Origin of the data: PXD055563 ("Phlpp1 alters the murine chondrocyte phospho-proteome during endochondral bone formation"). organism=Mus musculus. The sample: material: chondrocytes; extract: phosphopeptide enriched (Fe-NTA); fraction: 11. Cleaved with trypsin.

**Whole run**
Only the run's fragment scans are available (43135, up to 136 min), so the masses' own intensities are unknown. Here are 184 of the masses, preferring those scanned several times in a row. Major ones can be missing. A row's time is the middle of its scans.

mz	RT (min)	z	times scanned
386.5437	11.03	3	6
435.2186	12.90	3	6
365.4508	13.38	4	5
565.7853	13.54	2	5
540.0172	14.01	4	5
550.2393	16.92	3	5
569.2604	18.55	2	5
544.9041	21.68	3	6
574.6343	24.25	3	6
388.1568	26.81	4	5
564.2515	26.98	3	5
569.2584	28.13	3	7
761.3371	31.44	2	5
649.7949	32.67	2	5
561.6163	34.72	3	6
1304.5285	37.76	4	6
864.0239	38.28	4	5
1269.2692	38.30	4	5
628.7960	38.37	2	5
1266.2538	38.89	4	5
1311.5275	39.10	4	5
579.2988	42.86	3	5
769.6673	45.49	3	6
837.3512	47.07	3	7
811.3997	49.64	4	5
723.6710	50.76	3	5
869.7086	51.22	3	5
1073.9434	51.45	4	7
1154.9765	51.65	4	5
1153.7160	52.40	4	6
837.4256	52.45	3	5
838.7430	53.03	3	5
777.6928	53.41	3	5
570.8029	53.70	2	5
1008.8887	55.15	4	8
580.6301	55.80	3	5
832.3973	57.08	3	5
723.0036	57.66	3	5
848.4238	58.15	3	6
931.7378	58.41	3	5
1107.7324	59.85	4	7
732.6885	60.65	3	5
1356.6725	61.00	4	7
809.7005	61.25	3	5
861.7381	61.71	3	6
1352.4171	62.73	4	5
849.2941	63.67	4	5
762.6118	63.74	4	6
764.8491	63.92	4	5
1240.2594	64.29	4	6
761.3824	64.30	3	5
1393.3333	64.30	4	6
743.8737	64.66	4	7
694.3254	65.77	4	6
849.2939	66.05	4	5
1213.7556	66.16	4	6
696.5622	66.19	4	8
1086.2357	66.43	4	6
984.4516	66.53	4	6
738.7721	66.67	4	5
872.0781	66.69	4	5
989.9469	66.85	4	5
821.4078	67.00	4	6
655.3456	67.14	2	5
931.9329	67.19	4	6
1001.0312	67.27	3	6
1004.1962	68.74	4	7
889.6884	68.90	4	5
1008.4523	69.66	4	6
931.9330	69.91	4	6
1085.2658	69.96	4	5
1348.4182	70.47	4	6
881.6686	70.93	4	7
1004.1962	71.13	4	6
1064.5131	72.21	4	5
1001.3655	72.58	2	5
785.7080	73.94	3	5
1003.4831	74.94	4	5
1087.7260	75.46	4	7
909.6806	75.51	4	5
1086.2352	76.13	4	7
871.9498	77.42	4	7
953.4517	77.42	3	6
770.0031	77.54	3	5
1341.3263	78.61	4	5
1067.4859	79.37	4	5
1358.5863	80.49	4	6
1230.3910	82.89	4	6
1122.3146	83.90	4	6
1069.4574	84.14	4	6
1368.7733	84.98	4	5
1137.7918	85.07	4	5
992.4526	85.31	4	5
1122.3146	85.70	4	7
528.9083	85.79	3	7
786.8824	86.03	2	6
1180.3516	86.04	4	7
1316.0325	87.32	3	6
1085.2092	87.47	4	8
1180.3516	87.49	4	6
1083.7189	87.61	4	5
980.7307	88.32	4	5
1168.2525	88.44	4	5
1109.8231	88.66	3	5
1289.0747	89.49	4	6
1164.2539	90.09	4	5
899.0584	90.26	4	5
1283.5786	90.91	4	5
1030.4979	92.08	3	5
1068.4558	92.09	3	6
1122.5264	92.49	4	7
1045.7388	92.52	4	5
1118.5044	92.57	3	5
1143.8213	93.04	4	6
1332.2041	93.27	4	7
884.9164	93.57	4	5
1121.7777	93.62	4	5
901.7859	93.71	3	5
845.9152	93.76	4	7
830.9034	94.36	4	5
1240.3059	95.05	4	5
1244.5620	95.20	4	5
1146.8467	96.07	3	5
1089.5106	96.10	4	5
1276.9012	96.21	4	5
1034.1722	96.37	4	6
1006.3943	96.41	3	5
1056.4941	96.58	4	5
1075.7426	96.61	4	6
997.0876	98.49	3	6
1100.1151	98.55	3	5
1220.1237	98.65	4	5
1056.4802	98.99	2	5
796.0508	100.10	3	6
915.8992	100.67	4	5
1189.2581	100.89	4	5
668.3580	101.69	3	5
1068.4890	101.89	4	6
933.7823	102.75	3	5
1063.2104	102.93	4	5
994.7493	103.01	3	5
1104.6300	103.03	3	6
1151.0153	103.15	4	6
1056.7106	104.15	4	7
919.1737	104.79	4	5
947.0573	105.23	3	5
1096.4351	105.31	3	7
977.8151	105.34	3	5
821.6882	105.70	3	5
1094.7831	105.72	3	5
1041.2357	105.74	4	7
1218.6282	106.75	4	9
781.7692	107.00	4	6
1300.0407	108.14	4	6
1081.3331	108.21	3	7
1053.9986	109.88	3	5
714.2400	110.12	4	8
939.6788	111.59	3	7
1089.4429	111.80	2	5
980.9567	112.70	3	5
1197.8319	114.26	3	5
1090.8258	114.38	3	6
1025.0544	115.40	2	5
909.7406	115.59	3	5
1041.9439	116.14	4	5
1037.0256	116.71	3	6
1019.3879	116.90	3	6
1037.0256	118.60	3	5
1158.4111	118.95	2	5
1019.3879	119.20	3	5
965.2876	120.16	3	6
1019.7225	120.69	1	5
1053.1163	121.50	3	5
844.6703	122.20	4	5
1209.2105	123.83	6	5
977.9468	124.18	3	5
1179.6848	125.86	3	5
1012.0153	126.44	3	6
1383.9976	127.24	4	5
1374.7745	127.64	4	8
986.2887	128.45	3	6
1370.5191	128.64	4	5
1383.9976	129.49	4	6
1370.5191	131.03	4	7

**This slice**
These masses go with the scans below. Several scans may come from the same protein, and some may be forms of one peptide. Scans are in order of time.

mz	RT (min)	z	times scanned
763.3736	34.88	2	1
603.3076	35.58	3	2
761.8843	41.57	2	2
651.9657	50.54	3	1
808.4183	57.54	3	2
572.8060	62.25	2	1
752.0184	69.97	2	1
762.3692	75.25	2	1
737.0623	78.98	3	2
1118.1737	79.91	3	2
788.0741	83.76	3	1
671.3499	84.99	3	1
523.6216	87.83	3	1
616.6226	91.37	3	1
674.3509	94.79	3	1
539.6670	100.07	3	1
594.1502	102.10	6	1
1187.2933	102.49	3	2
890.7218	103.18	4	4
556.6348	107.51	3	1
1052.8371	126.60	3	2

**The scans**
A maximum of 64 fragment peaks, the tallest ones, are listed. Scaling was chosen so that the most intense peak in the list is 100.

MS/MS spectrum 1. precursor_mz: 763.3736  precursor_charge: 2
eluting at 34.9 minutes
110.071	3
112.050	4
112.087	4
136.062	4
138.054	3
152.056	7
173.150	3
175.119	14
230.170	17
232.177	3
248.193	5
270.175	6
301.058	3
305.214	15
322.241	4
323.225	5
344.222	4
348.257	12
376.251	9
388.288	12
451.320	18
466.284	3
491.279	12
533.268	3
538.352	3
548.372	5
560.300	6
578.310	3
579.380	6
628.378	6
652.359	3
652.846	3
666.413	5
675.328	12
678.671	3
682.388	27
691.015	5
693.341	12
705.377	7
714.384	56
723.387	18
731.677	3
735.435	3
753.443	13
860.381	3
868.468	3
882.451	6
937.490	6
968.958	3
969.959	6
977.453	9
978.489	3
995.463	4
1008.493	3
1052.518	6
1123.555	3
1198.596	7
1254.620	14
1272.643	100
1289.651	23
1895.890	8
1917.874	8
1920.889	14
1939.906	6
Fragment ions: [(451.320, "y1 +K[TMTpro]"), (579.380, "y2 +Q"), (666.413, "y3 +S"), (753.443, "y4 +S"), (868.468, "y5 +D"), (376.251, "b1 +[TMTpro]-A"), (491.279, "b2 +D"), (735.435, "y4-18"), (937.490, "y6-98"), (1052.518, "y7-98"), (560.300, "b3-98"), (675.328, "b4-98"), (977.453, "b7-98"), (348.257, "a1"), (714.384, "precursor-98(2+)"), (305.214, "cleaved tag")]
Likeliest peptide: [TMTpro]-ADS[Phospho]DSSQK[TMTpro] (prob. 95%); else [TMTpro]-ADSDS[Phospho]SQK[TMTpro] (prob. 5%)

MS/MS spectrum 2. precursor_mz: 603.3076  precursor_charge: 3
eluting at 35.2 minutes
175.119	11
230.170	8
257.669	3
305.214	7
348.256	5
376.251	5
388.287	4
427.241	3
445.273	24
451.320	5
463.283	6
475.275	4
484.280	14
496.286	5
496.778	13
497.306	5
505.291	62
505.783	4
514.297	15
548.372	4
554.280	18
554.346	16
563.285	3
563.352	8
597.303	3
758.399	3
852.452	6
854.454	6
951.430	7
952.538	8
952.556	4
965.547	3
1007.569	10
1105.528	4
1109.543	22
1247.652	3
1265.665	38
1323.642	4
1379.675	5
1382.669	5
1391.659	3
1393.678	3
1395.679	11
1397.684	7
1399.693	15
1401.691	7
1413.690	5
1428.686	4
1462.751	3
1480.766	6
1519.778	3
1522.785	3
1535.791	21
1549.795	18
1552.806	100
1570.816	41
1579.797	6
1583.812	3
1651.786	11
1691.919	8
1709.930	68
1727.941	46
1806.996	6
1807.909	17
Fragment ions: [(175.119, "y1 +R"), (952.538, "y5"), (1265.665, "y8 +PSE"), (376.251, "b1 +[TMTpro]-A"), (1247.652, "y8-18"), (445.273, "b2-98"), (758.399, "b5-98"), (1535.791, "b9-98"), (348.256, "a1"), (597.303, "precursor-18(3+)"), (1807.909, "precursor"), (305.214, "cleaved tag")]
Likeliest peptide: [TMTpro]-AS[Phospho]PSESEK[TMTpro]ER (prob. 75%); else [TMTpro]-ASPS[Phospho]ESEK[TMTpro]ER (prob. 15%)

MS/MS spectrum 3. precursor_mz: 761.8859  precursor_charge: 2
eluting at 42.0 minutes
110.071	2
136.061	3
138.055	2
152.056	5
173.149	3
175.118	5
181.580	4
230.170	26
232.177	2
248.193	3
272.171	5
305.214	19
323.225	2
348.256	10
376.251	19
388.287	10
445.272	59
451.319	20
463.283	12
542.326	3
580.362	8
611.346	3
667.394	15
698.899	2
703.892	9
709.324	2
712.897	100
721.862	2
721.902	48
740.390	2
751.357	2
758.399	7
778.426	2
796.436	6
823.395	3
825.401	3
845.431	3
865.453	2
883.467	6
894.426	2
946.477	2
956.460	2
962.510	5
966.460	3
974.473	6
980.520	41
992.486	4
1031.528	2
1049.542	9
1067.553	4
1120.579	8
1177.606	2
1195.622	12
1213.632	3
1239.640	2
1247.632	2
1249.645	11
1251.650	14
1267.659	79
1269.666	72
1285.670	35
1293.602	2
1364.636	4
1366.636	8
Fragment ions: [(451.319, "y1 +K[TMTpro]"), (580.362, "y2 +E"), (667.394, "y3 +S"), (796.436, "y4 +E"), (883.467, "y5 +S"), (980.520, "y6 +P"), (376.251, "b1 +[TMTpro]-A"), (778.426, "y4-18"), (865.453, "y5-18"), (962.510, "y6-18"), (1049.542, "y7-98"), (445.272, "b2-98"), (542.326, "b3-98"), (709.324, "b4-18"), (758.399, "b5-98"), (845.431, "b6-98"), (974.473, "b7-98"), (348.256, "a1"), (712.897, "precursor-98(2+)"), (305.214, "cleaved tag")]
Likeliest peptide: [TMTpro]-AS[Phospho]PSESEK[TMTpro] (prob. 99%)

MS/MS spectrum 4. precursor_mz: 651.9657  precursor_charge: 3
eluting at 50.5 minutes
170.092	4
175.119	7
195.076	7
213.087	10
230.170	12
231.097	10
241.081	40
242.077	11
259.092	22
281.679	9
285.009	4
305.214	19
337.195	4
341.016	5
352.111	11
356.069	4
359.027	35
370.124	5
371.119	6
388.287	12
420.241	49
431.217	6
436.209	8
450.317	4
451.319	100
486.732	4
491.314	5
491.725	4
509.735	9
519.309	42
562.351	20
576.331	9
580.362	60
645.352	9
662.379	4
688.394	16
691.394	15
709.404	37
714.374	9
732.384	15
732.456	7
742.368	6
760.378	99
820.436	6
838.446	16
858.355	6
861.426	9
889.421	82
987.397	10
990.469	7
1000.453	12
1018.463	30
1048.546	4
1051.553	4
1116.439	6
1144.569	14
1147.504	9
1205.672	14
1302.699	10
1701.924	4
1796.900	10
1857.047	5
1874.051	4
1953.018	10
Fragment ions: [(451.319, "y1 +K[TMTpro]"), (580.362, "y2 +E"), (709.404, "y3 +E"), (838.446, "y4 +E"), (420.241, "b1 +[TMTpro]-D"), (519.309, "b2 +V"), (576.331, "b3 +G"), (858.355, "b5 +S[Phospho]D"), (987.397, "b6 +E"), (1116.439, "b7 +E"), (562.351, "y2-18"), (281.679, "y2-18(2+)"), (691.394, "y3-18"), (820.436, "y4-18"), (645.352, "b4-98"), (760.378, "b5-98"), (889.421, "b6-98"), (1018.463, "b7-98"), (1147.504, "b8-98"), (491.314, "a2"), (231.097, "int EE-28"), (241.081, "int EE-18"), (259.092, "int EE"), (305.214, "cleaved tag")]
Likeliest peptide: [TMTpro]-DVGS[Phospho]DEEEEEK[TMTpro] (prob. 99%)

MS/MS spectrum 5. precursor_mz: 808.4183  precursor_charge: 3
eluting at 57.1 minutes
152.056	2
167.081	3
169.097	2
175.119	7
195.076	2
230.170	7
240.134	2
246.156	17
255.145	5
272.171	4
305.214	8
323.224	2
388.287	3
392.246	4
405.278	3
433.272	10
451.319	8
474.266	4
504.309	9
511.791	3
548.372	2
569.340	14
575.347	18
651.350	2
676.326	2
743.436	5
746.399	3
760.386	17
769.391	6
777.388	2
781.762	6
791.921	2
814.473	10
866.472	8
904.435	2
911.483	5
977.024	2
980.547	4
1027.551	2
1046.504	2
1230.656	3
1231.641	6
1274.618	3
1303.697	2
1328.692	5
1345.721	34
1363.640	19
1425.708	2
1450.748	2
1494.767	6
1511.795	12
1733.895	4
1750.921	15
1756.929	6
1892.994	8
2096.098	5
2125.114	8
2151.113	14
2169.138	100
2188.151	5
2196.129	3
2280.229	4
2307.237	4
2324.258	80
Fragment ions: [(175.119, "y1 +R"), (272.171, "y2 +P"), (569.340, "y5 +PVT"), (866.472, "y8 +PAE"), (511.791, "y9(2+) +R"), (1345.721, "y12 +PPE"), (433.272, "b1 +[TMTpro]-Q"), (504.309, "b2 +A"), (575.347, "b3 +A"), (743.436, "b5 +PA"), (814.473, "b6 +A"), (255.145, "y2-17"), (1230.656, "y11-18"), (1231.641, "y11-17"), (1328.692, "y12-17"), (1511.795, "y14-98"), (791.921, "y15-98(2+)"), (1750.921, "y17-98"), (911.483, "y18-98(2+)"), (1892.994, "y19-98"), (980.547, "b8-98"), (1303.697, "b11-98"), (1756.929, "b15-98"), (977.024, "b17-98(2+)"), (1027.551, "b18-98(2+)"), (405.278, "a1"), (240.134, "int AAP"), (305.214, "cleaved tag")]
Likeliest peptide: [TMTpro]-QAAPAAPS[Phospho]PPERPAEPVTPR (prob. 99%)

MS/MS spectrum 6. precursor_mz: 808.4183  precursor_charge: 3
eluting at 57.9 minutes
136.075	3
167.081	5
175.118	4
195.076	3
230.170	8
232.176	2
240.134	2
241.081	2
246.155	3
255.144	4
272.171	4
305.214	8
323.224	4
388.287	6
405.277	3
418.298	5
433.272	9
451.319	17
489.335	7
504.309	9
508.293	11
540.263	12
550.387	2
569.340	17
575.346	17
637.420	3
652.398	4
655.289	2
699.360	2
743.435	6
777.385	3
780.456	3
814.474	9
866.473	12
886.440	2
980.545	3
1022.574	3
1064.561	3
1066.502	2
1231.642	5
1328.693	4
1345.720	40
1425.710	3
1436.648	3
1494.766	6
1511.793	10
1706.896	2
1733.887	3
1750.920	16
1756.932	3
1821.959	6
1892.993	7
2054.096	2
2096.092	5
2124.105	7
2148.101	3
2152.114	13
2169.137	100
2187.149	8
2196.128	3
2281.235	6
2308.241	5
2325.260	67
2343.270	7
The same precursor as scan 5. Shared peaks include that scan's b3, b5, b6, y1, y2, y5, y8 and y12.
Fragment ions: [(175.118, "y1 +R"), (272.171, "y2 +P"), (569.340, "y5 +PVT"), (866.473, "y8 +PAE"), (1022.574, "y9 +R"), (1345.720, "y12 +PPE"), (433.272, "b1 +[TMTpro]-Q"), (504.309, "b2 +A"), (575.346, "b3 +A"), (743.435, "b5 +PA"), (814.474, "b6 +A"), (255.144, "y2-17"), (1231.642, "y11-17"), (1328.693, "y12-17"), (1511.793, "y14-98"), (1750.920, "y17-98"), (1821.959, "y18-98"), (1892.993, "y19-98"), (980.545, "b8-98"), (1756.932, "b15-98"), (2054.096, "b18-98"), (405.277, "a1"), (240.134, "int AAP"), (305.214, "cleaved tag")]
Likeliest peptide: [TMTpro]-QAAPAAPS[Phospho]PPERPAEPVTPR (prob. 99%)

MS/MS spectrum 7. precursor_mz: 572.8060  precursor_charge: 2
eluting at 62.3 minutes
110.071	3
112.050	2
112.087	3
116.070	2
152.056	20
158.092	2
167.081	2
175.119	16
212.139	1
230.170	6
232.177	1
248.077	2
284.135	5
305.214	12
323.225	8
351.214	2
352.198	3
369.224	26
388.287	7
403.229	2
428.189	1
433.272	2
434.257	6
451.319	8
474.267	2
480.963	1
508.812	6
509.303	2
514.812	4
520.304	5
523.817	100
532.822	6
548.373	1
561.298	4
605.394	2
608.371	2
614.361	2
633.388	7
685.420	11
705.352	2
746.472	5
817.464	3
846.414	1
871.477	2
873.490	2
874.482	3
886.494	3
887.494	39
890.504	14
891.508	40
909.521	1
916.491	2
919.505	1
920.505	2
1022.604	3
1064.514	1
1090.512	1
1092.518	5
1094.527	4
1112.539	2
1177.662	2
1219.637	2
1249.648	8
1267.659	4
Fragment ions: [(175.119, "y1 +R"), (433.272, "b1 +[TMTpro]-Q"), (520.304, "b2 +S"), (633.388, "b3 +L"), (746.472, "b4 +L"), (158.092, "y1-17"), (614.361, "y6-98"), (605.394, "a3"), (523.817, "precursor-98(2+)"), (112.087, "R-17 immonium"), (305.214, "cleaved tag")]
Likeliest peptide: [TMTpro]-QSLLGS[Phospho]R (prob. 95%)

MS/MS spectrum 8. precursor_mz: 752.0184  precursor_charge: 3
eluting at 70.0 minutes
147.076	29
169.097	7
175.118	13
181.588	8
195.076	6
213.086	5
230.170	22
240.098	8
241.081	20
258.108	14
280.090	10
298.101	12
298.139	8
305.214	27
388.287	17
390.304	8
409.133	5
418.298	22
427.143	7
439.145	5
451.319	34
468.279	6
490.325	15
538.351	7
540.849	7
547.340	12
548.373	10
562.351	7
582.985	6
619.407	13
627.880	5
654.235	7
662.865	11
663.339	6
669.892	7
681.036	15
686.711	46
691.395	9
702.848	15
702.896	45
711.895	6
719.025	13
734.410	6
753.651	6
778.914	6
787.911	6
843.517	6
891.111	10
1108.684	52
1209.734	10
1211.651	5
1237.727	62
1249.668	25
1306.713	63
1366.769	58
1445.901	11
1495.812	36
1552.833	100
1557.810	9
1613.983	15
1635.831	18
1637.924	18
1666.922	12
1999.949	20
Fragment ions: none
Likeliest peptide: none found

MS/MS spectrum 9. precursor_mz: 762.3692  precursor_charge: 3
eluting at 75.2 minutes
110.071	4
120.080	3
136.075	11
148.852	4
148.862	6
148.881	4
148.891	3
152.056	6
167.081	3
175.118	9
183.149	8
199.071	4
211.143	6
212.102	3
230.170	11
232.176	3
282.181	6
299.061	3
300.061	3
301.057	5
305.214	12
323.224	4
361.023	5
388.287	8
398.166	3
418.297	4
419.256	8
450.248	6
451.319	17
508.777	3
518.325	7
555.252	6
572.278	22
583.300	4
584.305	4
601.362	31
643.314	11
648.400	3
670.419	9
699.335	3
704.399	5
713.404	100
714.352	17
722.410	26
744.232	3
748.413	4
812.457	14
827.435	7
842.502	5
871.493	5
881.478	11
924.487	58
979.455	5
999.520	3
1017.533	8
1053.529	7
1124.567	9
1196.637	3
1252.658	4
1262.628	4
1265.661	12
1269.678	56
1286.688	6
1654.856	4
Fragment ions: [(175.118, "y1 +R"), (572.278, "y6"), (643.314, "y7 +A"), (714.352, "y8 +A"), (827.435, "y9 +L"), (924.487, "y10 +P"), (1053.529, "y11 +E"), (1124.567, "y12 +A"), (419.256, "b1 +[TMTpro]-N"), (518.325, "b2 +V"), (699.335, "b3 +T[Phospho]"), (555.252, "y6-17"), (601.362, "b3-98"), (812.457, "b5-98"), (979.455, "b6-18"), (1262.628, "b9-98"), (212.102, "int PGG"), (282.181, "int PLA"), (398.166, "int PGGGE"), (136.075, "Y immonium"), (305.214, "cleaved tag")]
Likeliest peptide: [TMTpro]-NVT[Phospho]PNSYAEPLAAPGGGER as its M+1 isotope (prob. 99%)

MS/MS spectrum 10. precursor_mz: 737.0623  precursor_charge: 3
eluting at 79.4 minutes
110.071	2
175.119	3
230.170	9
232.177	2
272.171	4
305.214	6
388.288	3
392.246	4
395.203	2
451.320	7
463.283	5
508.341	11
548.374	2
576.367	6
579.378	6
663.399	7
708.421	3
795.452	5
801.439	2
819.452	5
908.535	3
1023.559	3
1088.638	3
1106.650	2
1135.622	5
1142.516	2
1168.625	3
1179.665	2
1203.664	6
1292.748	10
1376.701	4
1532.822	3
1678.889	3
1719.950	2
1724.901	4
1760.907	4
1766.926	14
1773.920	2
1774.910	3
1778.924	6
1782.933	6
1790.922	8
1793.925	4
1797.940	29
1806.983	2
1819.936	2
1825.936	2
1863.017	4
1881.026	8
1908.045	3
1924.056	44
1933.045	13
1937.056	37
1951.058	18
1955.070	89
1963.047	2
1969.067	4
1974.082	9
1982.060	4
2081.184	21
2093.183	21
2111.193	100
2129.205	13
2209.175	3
Fragment ions: [(451.320, "y1 +K[TMTpro]"), (508.341, "y2 +G"), (579.378, "y3 +A"), (708.421, "y4 +E"), (795.452, "y5 +S"), (908.535, "y6 +L"), (1023.559, "y7 +D"), (1179.665, "y8 +R"), (1292.748, "y9 +L"), (392.246, "b1 +[TMTpro]-S"), (463.283, "b2 +A"), (576.367, "b3 +L"), (663.399, "b4 +S"), (1719.950, "y14-98"), (819.452, "b6-98"), (1088.638, "b8-98"), (1203.664, "b9-98"), (1532.822, "b12-98"), (548.374, "a3"), (2209.175, "precursor"), (305.214, "cleaved tag")]
Likeliest peptide: [TMTpro]-SALSSS[Phospho]LRDLSEAGK[TMTpro] (prob. 50%); else [TMTpro]-SALSS[Phospho]SLRDLSEAGK[TMTpro] (prob. 45%)

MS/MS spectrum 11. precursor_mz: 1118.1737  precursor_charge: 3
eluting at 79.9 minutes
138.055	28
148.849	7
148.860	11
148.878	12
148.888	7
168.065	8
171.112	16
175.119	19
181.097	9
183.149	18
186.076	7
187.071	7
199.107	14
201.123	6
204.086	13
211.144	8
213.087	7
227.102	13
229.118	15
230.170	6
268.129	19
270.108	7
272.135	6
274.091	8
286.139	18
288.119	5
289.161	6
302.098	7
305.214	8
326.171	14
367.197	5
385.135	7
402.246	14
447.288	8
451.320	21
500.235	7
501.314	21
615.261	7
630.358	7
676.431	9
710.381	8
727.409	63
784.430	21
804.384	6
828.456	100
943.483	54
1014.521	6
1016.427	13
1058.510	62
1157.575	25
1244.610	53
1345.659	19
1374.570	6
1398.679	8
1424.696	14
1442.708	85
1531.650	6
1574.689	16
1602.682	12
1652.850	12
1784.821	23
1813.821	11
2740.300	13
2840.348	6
Fragment ions: [(451.320, "y1 +K[TMTpro]"), (305.214, "cleaved tag")]
Likeliest peptide: [TMTpro]-SVSLEQC[Carbamidomethyl]QPGSAAPQDNGFEY[Phospho]T[Phospho]AK[TMTpro] (prob. 30%); else something unlisted (prob. 70%)

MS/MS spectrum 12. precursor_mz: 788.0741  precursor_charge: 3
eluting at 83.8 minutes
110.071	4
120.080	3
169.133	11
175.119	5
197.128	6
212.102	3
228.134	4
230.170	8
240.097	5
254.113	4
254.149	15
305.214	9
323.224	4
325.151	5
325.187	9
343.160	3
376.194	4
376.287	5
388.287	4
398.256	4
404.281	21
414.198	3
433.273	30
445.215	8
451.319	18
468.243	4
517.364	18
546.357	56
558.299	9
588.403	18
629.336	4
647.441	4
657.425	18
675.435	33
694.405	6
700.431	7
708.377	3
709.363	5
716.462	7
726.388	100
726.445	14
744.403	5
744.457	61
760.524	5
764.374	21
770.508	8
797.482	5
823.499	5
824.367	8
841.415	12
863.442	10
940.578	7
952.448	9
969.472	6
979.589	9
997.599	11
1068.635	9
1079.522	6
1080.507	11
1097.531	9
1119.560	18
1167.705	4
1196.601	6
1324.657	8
Fragment ions: [(175.119, "y1 +R"), (376.194, "y3 +SN"), (824.367, "y7"), (433.273, "b1 +[TMTpro]-Q"), (546.357, "b2 +L"), (744.457, "b4 +PT"), (940.578, "b6 +PV"), (997.599, "b7 +G"), (1068.635, "b8 +A"), (1167.705, "b9 +V"), (445.215, "y4-98"), (558.299, "y5-98"), (629.336, "y6-98"), (726.388, "y7-98"), (841.415, "y8-98"), (969.472, "y9-98"), (1097.531, "y10-98"), (1196.601, "y11-98"), (1324.657, "y13-98"), (726.445, "b4-18"), (823.499, "b5-18"), (979.589, "b7-18"), (716.462, "a4"), (169.133, "int PV-28"), (197.128, "int PV"), (228.134, "int VQ"), (254.149, "int PVG"), (325.187, "int PVGA"), (305.214, "cleaved tag")]
Likeliest peptide: [TMTpro]-QLPTPVGAVQQDPALS[Phospho]SNR (prob. 90%); else [TMTpro]-QLPTPVGAVQQDPALSS[Phospho]NR (prob. 5%)

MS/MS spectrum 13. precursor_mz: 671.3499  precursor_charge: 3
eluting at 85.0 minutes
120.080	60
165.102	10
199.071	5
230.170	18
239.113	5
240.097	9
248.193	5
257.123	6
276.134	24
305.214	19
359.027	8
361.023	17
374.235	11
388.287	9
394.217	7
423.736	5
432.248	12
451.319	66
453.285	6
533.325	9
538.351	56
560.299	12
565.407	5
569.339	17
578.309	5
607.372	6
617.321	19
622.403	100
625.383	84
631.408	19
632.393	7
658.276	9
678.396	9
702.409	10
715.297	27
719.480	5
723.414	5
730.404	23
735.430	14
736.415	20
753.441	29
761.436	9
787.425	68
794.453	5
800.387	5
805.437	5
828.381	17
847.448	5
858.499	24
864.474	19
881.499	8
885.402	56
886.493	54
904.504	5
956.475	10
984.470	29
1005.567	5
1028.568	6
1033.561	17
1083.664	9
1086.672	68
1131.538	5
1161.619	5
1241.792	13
Fragment ions: [(451.319, "y1 +K[TMTpro]"), (538.351, "y2 +S"), (625.383, "y3 +S"), (753.441, "y4 +Q"), (881.499, "y5 +Q"), (1028.568, "y6 +F"), (658.276, "b3 +[TMTpro]-S[Phospho]GE"), (715.297, "b4 +G"), (828.381, "b5 +L"), (885.402, "b6 +G"), (984.470, "b7 +V"), (1131.538, "b8 +F"), (607.372, "y3-18"), (735.430, "y4-18"), (736.415, "y4-17"), (864.474, "y5-17"), (432.248, "y5-18(2+)"), (560.299, "b3-98"), (617.321, "b4-98"), (730.404, "b5-98"), (787.425, "b6-98"), (886.493, "b7-98"), (1033.561, "b8-98"), (1161.619, "b9-98"), (800.387, "a5"), (956.475, "a7"), (257.123, "int QQ"), (276.134, "int FQ"), (120.080, "F immonium"), (305.214, "cleaved tag")]
Likeliest peptide: [TMTpro]-S[Phospho]GEGLGVFQQSSK[TMTpro] (prob. 99%)

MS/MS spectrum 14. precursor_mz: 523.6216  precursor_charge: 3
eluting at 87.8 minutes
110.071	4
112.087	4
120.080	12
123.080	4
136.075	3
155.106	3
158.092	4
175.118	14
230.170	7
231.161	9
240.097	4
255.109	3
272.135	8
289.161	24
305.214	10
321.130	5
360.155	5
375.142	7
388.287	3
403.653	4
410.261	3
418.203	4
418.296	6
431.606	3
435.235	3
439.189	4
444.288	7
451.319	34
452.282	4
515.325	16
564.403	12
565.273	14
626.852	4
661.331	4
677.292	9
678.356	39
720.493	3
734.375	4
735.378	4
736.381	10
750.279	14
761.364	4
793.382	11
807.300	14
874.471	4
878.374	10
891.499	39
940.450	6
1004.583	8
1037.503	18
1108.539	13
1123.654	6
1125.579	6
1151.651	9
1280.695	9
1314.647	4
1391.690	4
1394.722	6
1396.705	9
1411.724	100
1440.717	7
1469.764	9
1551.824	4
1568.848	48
Fragment ions: [(175.118, "y1 +R"), (289.161, "y2 +N"), (418.203, "y3 +E"), (565.273, "y4 +F"), (678.356, "y5 +L"), (793.382, "y6 +D"), (940.450, "y7 +F"), (1037.503, "y8 +P"), (1108.539, "y9 +A"), (231.161, "b1(2+) +[TMTpro]-R"), (891.499, "b5"), (1004.583, "b6 +L"), (1151.651, "b7 +F"), (1280.695, "b8 +E"), (158.092, "y1-17"), (272.135, "y2-17"), (661.331, "y5-17"), (515.325, "b2-17"), (874.471, "b5-17"), (1123.654, "a7"), (1568.848, "precursor"), (360.155, "int PFD"), (112.087, "R-17 immonium"), (120.080, "F immonium"), (305.214, "cleaved tag")]
Likeliest peptide: [TMTpro]-RAPFDLFENR (prob. 99%)

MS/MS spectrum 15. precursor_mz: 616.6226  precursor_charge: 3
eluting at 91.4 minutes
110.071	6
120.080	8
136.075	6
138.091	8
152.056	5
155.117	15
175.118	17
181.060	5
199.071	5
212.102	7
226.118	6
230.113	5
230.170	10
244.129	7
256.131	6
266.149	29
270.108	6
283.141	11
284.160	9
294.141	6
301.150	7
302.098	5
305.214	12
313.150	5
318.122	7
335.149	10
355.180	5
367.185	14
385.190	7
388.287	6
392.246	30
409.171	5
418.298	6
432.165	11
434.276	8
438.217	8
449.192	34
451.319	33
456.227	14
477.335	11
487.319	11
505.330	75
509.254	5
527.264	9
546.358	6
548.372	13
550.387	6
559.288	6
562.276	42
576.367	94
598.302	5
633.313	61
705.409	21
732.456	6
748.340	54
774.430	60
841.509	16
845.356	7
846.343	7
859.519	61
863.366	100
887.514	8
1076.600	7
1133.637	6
Fragment ions: [(175.118, "y1 +R"), (335.149, "y2 +C[Carbamidomethyl]"), (449.192, "y3 +N"), (562.276, "y4 +L"), (633.313, "y5 +A"), (748.340, "y6 +D"), (863.366, "y7 +D"), (392.246, "b1 +[TMTpro]-S"), (505.330, "b2 +L"), (576.367, "b3 +A"), (705.409, "b4 +E"), (318.122, "y2-17"), (432.165, "y3-17"), (845.356, "y7-18"), (846.343, "y7-17"), (487.319, "b2-18"), (774.430, "b5-98"), (887.514, "b6-98"), (477.335, "a2"), (548.372, "a3"), (302.098, "int DDA"), (305.214, "cleaved tag")]
Likeliest peptide: [TMTpro]-SLAES[Phospho]IDDALNC[Carbamidomethyl]R (prob. 99%)

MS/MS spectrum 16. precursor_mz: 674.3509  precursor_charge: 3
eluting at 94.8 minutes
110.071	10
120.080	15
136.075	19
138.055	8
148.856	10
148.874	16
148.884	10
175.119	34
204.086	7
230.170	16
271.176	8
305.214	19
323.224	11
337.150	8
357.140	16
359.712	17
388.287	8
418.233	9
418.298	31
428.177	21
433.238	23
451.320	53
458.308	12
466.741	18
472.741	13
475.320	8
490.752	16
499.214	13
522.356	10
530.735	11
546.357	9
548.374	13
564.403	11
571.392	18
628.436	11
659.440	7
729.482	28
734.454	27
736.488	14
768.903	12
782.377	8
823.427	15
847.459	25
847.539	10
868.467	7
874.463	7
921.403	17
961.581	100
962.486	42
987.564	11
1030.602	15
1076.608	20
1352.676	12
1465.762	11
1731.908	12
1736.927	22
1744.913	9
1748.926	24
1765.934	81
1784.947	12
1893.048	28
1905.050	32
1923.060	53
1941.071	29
Fragment ions: [(175.119, "y1 +R"), (458.308, "y4 +AVL"), (571.392, "y5 +L"), (734.454, "y6 +Y"), (847.539, "y7 +L"), (961.581, "y8 +N"), (1076.608, "y9 +D"), (530.735, "b6(2+)"), (782.377, "b10(2+)"), (271.176, "y2-17"), (359.712, "b4-98(2+)"), (847.459, "b5-98"), (962.486, "b6-98"), (1352.676, "b9-98"), (1465.762, "b10-98"), (768.903, "b11-98(2+)"), (136.075, "Y immonium"), (305.214, "cleaved tag")]
Likeliest peptide: [TMTpro]-RTSS[Phospho]EDNLYLAVLR (prob. 55%); else [TMTpro]-RTS[Phospho]SEDNLYLAVLR (prob. 30%); else [TMTpro]-RT[Phospho]SSEDNLYLAVLR (prob. 10%)

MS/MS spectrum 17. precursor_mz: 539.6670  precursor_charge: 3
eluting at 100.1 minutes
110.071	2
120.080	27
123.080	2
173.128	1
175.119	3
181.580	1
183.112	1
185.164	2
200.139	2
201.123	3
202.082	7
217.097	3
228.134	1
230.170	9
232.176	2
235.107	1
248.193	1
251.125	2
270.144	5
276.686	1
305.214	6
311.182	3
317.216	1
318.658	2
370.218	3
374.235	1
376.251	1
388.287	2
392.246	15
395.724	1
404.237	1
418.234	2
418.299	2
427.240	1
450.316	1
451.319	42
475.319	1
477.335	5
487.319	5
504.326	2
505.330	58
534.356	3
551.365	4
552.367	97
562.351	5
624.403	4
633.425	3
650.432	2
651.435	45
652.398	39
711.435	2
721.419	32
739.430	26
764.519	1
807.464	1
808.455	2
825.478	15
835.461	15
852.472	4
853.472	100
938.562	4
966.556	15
Fragment ions: [(451.319, "y1 +K[TMTpro]"), (552.367, "y2 +T"), (276.686, "y2(2+)"), (651.435, "y3 +V"), (764.519, "y4 +I"), (392.246, "b1 +[TMTpro]-S"), (505.330, "b2 +L"), (652.398, "b3 +F"), (739.430, "b4 +S"), (853.472, "b5 +N"), (966.556, "b6 +I"), (534.356, "y2-18"), (633.425, "y3-18"), (317.216, "y3-18(2+)"), (487.319, "b2-18"), (721.419, "b4-18"), (835.461, "b5-18"), (477.335, "a2"), (624.403, "a3"), (711.435, "a4"), (825.478, "a5"), (938.562, "a6"), (173.128, "int VT-28"), (183.112, "int VT-18"), (200.139, "int NI-28"), (201.123, "int VT"), (202.082, "int SN"), (217.097, "int FS-18"), (228.134, "int NI"), (235.107, "int FS"), (120.080, "F immonium"), (305.214, "cleaved tag")]
Likeliest peptide: [TMTpro]-SLFSNIVTK[TMTpro] (prob. 99%)

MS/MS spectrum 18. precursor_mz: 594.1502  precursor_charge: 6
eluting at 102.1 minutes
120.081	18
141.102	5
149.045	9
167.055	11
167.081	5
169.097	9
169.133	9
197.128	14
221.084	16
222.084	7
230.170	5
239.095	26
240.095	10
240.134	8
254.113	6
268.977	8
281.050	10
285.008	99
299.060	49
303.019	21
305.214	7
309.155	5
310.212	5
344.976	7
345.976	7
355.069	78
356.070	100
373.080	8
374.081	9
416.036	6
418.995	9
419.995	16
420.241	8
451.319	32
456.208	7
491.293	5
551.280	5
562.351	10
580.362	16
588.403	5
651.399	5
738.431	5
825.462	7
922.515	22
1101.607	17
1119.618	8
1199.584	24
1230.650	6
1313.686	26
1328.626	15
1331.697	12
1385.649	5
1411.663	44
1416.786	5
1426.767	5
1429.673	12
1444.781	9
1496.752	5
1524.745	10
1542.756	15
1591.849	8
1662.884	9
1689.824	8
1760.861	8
Fragment ions: [(451.319, "y1 +K[TMTpro]"), (580.362, "y2 +E"), (651.399, "y3 +A"), (738.431, "y4 +S"), (825.462, "y5 +S"), (922.515, "y6 +P"), (1199.584, "b8"), (1328.626, "b9 +E"), (1429.673, "b10 +T"), (1542.756, "b11 +L"), (1689.824, "b12 +F"), (1760.861, "b13 +A"), (562.351, "y2-18"), (1101.607, "b8-98"), (1230.650, "b9-98"), (1331.697, "b10-98"), (1411.663, "b10-18"), (1444.781, "b11-98"), (1524.745, "b11-18"), (1591.849, "b12-98"), (1662.884, "b13-98"), (240.134, "int PAA"), (310.212, "int PVI"), (456.208, "int PAASE"), (120.081, "F immonium"), (305.214, "cleaved tag")]
Likeliest peptide: [TMTpro]-RRGSGS[Phospho]VDETLFALPAASEPVIPSSAEK[TMTpro] (prob. 85%); else [TMTpro]-RRGS[Phospho]GSVDETLFALPAASEPVIPSSAEK[TMTpro] (prob. 5%)

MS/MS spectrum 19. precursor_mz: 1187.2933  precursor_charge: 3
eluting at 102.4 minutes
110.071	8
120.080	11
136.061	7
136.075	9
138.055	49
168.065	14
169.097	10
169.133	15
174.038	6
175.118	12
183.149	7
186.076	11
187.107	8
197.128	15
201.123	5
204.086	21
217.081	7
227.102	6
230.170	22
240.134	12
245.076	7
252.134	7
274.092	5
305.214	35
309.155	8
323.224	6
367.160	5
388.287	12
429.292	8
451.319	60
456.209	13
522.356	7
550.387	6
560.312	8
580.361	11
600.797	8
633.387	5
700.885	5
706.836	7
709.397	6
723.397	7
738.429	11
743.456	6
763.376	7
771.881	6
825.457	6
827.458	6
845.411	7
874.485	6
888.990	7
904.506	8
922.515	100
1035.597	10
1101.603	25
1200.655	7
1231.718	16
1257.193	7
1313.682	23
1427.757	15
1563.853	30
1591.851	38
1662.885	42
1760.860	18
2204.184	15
Same neutral mass as scan 18, at another charge and at about the same time. A modification may sit on another residue here, which would move the fragments between the two sites. Recurring here: scan 18's b13, y1, y2, y4, y5 and y6.
Fragment ions: [(451.319, "y1 +K[TMTpro]"), (580.361, "y2 +E"), (738.429, "y4 +SA"), (825.457, "y5 +S"), (922.515, "y6 +P"), (1035.597, "y7 +I"), (1231.718, "y9 +PV"), (560.312, "b8(2+)"), (771.881, "b11(2+) +ET[Phospho]L"), (845.411, "b12(2+) +F"), (1760.860, "b13 +A"), (633.387, "y3-18"), (904.506, "y6-18"), (743.456, "b4-18"), (1101.603, "b8-18"), (1591.851, "b12-98"), (1662.885, "b13-98"), (169.097, "int PA"), (169.133, "int PV-28"), (187.107, "int SV"), (197.128, "int PV"), (217.081, "int SE"), (227.102, "int EP"), (240.134, "int PAA"), (245.076, "int DE"), (456.209, "int PAASE"), (120.080, "F immonium"), (305.214, "cleaved tag")]
Likeliest peptide: [TMTpro]-RRGSGSVDET[Phospho]LFALPAASEPVIPSSAEK[TMTpro] (prob. 55%); else [TMTpro]-RRGSGS[Phospho]VDETLFALPAASEPVIPSSAEK[TMTpro] (prob. 15%); else [TMTpro]-RRGS[Phospho]GSVDETLFALPAASEPVIPSSAEK[TMTpro] (prob. 15%)

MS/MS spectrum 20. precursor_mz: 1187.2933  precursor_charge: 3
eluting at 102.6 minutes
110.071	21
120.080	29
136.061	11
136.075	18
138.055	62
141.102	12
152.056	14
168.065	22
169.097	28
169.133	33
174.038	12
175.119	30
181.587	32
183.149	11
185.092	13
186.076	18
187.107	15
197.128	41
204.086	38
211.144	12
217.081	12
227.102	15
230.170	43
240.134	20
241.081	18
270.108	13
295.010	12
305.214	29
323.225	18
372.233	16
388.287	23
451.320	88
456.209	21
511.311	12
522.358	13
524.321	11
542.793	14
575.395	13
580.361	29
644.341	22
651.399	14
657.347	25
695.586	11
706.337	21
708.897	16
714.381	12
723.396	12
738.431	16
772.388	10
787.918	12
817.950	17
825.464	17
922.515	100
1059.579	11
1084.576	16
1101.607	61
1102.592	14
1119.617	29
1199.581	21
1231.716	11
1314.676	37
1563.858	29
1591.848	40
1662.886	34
Fragment ions: [(451.320, "y1 +K[TMTpro]"), (580.361, "y2 +E"), (651.399, "y3 +A"), (738.431, "y4 +S"), (825.464, "y5 +S"), (922.515, "y6 +P"), (1231.716, "y9 +PVI"), (1119.617, "b8"), (372.233, "b4-18(2+)"), (1101.607, "b8-18"), (1102.592, "b8-17"), (1591.848, "b12-18"), (1662.886, "b13-18"), (240.134, "int PAA"), (120.080, "F immonium"), (305.214, "cleaved tag")]
Likeliest peptide: [TMTpro]-RRGSGSVDETLFALPAAS[Phospho]EPVIPSSAEK[TMTpro] (prob. 40%); else [TMTpro]-RRGS[Phospho]GSVDETLFALPAASEPVIPSSAEK[TMTpro] (prob. 25%); else [TMTpro]-RRGSGSVDET[Phospho]LFALPAASEPVIPSSAEK[TMTpro] (prob. 15%); else [TMTpro]-RRGSGS[Phospho]VDETLFALPAASEPVIPSSAEK[TMTpro] (prob. 5%)

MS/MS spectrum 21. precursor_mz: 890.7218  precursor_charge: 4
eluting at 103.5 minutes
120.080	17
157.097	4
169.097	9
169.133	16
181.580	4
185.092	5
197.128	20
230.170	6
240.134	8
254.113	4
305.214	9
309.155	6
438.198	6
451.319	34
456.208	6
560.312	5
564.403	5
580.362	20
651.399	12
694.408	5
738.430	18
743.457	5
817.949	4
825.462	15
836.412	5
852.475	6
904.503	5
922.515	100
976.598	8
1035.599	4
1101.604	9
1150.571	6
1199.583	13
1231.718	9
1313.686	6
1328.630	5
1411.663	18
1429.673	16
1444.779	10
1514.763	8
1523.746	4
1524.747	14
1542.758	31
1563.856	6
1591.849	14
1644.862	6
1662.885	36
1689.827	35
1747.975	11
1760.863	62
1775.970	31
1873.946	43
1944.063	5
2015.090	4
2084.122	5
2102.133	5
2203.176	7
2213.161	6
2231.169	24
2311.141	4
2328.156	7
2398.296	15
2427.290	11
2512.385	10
Same neutral mass as scan 18, at another charge. Recurring here: that scan's b12, b13, y1, y2, y3, y4, y5 and y6.
Fragment ions: [(451.319, "y1 +K[TMTpro]"), (580.362, "y2 +E"), (651.399, "y3 +A"), (738.430, "y4 +S"), (825.462, "y5 +S"), (922.515, "y6 +P"), (1035.599, "y7 +I"), (1231.718, "y9 +PV"), (1199.583, "b8"), (1328.630, "b9 +E"), (1429.673, "b10 +T"), (1542.758, "b11 +L"), (1689.827, "b12 +F"), (1760.863, "b13 +A"), (1873.946, "b14 +L"), (904.503, "y6-18"), (743.457, "b4-18"), (1101.604, "b8-98"), (1411.663, "b10-18"), (1444.779, "b11-98"), (1524.747, "b11-18"), (1591.849, "b12-98"), (836.412, "b12-18(2+)"), (1662.885, "b13-98"), (1775.970, "b14-98"), (1944.063, "b16-98"), (2015.090, "b17-98"), (2102.133, "b18-98"), (2231.169, "b19-98"), (2311.141, "b19-18"), (2427.290, "b21-98"), (1514.763, "a11"), (157.097, "int PS-28"), (169.097, "int PA"), (169.133, "int PV-28"), (185.092, "int PS"), (197.128, "int PV"), (240.134, "int PAA"), (456.208, "int PAASE"), (120.080, "F immonium"), (305.214, "cleaved tag")]
Likeliest peptide: [TMTpro]-RRGSGS[Phospho]VDETLFALPAASEPVIPSSAEK[TMTpro] (prob. 60%); else [TMTpro]-RRGS[Phospho]GSVDETLFALPAASEPVIPSSAEK[TMTpro] (prob. 35%)

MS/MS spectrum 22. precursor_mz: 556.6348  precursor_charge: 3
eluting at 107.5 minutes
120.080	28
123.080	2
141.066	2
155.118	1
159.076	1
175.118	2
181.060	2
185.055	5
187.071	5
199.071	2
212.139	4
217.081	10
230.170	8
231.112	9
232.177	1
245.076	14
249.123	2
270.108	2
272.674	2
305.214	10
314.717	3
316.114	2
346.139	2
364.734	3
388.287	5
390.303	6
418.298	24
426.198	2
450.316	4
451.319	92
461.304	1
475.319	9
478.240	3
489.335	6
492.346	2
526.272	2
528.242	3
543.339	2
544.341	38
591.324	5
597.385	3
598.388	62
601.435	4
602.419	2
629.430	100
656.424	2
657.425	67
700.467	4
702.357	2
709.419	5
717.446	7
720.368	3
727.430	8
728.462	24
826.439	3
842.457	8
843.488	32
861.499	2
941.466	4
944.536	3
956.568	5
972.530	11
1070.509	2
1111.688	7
Fragment ions: [(451.319, "y1 +K[TMTpro]"), (598.388, "y2 +F"), (727.430, "y3 +E"), (842.457, "y4 +D"), (418.298, "b1 +[TMTpro]-L"), (475.319, "b2 +G"), (826.439, "b5 +S[Phospho]LA"), (941.466, "b6 +D"), (1070.509, "b7 +E"), (709.419, "y3-18"), (544.341, "b3-98"), (657.425, "b4-98"), (728.462, "b5-98"), (843.488, "b6-98"), (972.530, "b7-98"), (390.303, "a1"), (159.076, "int AD-28"), (187.071, "int AD"), (217.081, "int DE-28"), (245.076, "int DE"), (316.114, "int ADE"), (120.080, "F immonium"), (305.214, "cleaved tag")]
Likeliest peptide: [TMTpro]-LGS[Phospho]LADEFK[TMTpro] (prob. 99%)

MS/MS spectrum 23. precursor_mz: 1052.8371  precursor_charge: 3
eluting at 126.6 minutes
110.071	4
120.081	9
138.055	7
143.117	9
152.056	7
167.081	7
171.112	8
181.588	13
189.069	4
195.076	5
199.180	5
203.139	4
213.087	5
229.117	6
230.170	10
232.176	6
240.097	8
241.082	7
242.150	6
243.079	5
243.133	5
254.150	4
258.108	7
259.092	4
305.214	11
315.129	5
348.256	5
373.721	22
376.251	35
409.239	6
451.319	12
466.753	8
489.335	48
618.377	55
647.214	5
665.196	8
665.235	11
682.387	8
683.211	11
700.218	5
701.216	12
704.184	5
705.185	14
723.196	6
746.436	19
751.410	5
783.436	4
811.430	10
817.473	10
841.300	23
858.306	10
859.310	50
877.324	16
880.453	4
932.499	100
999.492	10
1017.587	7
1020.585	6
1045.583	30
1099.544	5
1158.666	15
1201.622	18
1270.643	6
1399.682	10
Fragment ions: [(203.139, "y2 +LA"), (1201.622, "y11"), (376.251, "b1 +[TMTpro]-A"), (489.335, "b2 +I"), (618.377, "b3 +E"), (746.436, "b4 +Q"), (817.473, "b5 +A"), (932.499, "b6 +D"), (1045.583, "b7 +L"), (1158.666, "b8 +L"), (242.150, "y3-18"), (1270.643, "y12-98"), (1399.682, "y13-98"), (1099.544, "b17-98(2+)"), (348.256, "a1"), (1017.587, "a7"), (143.117, "int GL-28"), (171.112, "int GL"), (189.069, "int MG"), (229.117, "int DL"), (240.097, "int EQ-18"), (241.082, "int EE-18"), (243.133, "int IE"), (258.108, "int EQ"), (259.092, "int EE"), (315.129, "int QAD"), (682.387, "int PRSVLE"), (305.214, "cleaved tag")]
Likeliest peptide: [TMTpro]-AIEQADLLQEEDES[Phospho]PRSVLEEMGLA (prob. 98%)

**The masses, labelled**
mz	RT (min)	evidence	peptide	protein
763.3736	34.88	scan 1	[TMTpro]-ADS[Phospho]DSSQK[TMTpro] (site uncertain)	Arhgef2
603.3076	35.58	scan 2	[TMTpro]-AS[Phospho]PSESEK[TMTpro]ER (site uncertain)	Hoxc10
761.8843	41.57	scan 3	[TMTpro]-AS[Phospho]PSESEK[TMTpro]	Hoxc10
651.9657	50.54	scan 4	[TMTpro]-DVGS[Phospho]DEEEEEK[TMTpro]	Hsp90aa1
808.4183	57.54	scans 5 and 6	[TMTpro]-QAAPAAPS[Phospho]PPERPAEPVTPR	Cenpu
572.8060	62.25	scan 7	[TMTpro]-QSLLGS[Phospho]R	Arhgef2
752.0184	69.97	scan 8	unknown	-
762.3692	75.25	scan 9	[TMTpro]-NVT[Phospho]PNSYAEPLAAPGGGER as its M+1 isotope	Hoxc10
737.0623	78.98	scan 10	[TMTpro]-SALSSS[Phospho]LRDLSEAGK[TMTpro] (site uncertain)	Iqsec1
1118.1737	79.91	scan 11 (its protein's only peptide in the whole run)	[TMTpro]-SVSLEQC[Carbamidomethyl]QPGSAAPQDNGFEY[Phospho]T[Phospho]AK[TMTpro] (only a guess)	Mphosph9, if the peptide is right (rests on one peptide)
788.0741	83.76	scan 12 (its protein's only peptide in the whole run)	[TMTpro]-QLPTPVGAVQQDPALS[Phospho]SNR (site uncertain)	Csnk1g3 (rests on one peptide)
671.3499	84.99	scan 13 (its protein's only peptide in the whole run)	[TMTpro]-S[Phospho]GEGLGVFQQSSK[TMTpro]	Slc15a4 (rests on one peptide)
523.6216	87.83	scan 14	[TMTpro]-RAPFDLFENR	Hsp90aa1
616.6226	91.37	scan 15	[TMTpro]-SLAES[Phospho]IDDALNC[Carbamidomethyl]R	Iqsec1
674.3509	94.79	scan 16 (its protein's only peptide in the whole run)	[TMTpro]-RTSS[Phospho]EDNLYLAVLR (site uncertain)	Plec (rests on one peptide)
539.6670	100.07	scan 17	[TMTpro]-SLFSNIVTK[TMTpro]	Atic
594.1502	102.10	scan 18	[TMTpro]-RRGSGS[Phospho]VDETLFALPAASEPVIPSSAEK[TMTpro] (site uncertain)	Rtn4
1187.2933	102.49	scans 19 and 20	[TMTpro]-RRGSGSVDET[Phospho]LFALPAASEPVIPSSAEK[TMTpro] (site uncertain)	Rtn4
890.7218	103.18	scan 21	[TMTpro]-RRGSGS[Phospho]VDETLFALPAASEPVIPSSAEK[TMTpro] (site uncertain)	Rtn4
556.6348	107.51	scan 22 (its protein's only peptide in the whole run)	[TMTpro]-LGS[Phospho]LADEFK[TMTpro]	Xrcc6 (rests on one peptide)
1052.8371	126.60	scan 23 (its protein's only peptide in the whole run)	[TMTpro]-AIEQADLLQEEDES[Phospho]PRSVLEEMGLA	Ap1s1 (rests on one peptide)

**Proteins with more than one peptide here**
- Scans 1 and 7: 2 peptides of Rho guanine nucleotide exchange factor 2 (Arhgef2, Q60875). These scans cover residues 132-138 and 716-723 of its 985 residues.
- Scans 2, 3 and 9: 3 peptides of Homeobox protein Hox-C10 (Hoxc10, P31257). These scans cover residues 6-24 and 225-234 of its 342 residues.
- Scans 4 and 14: 2 peptides of Heat shock protein HSP 90-alpha (Hsp90aa1, P07901). These scans cover residues 260-270 and 347-356 of its 733 residues.
- Scans 10 and 15: 2 peptides of IQ motif and SEC7 domain-containing protein 1 (Iqsec1, Q8R0S2). These scans cover residues 247-259 and 918-932 of its 961 residues.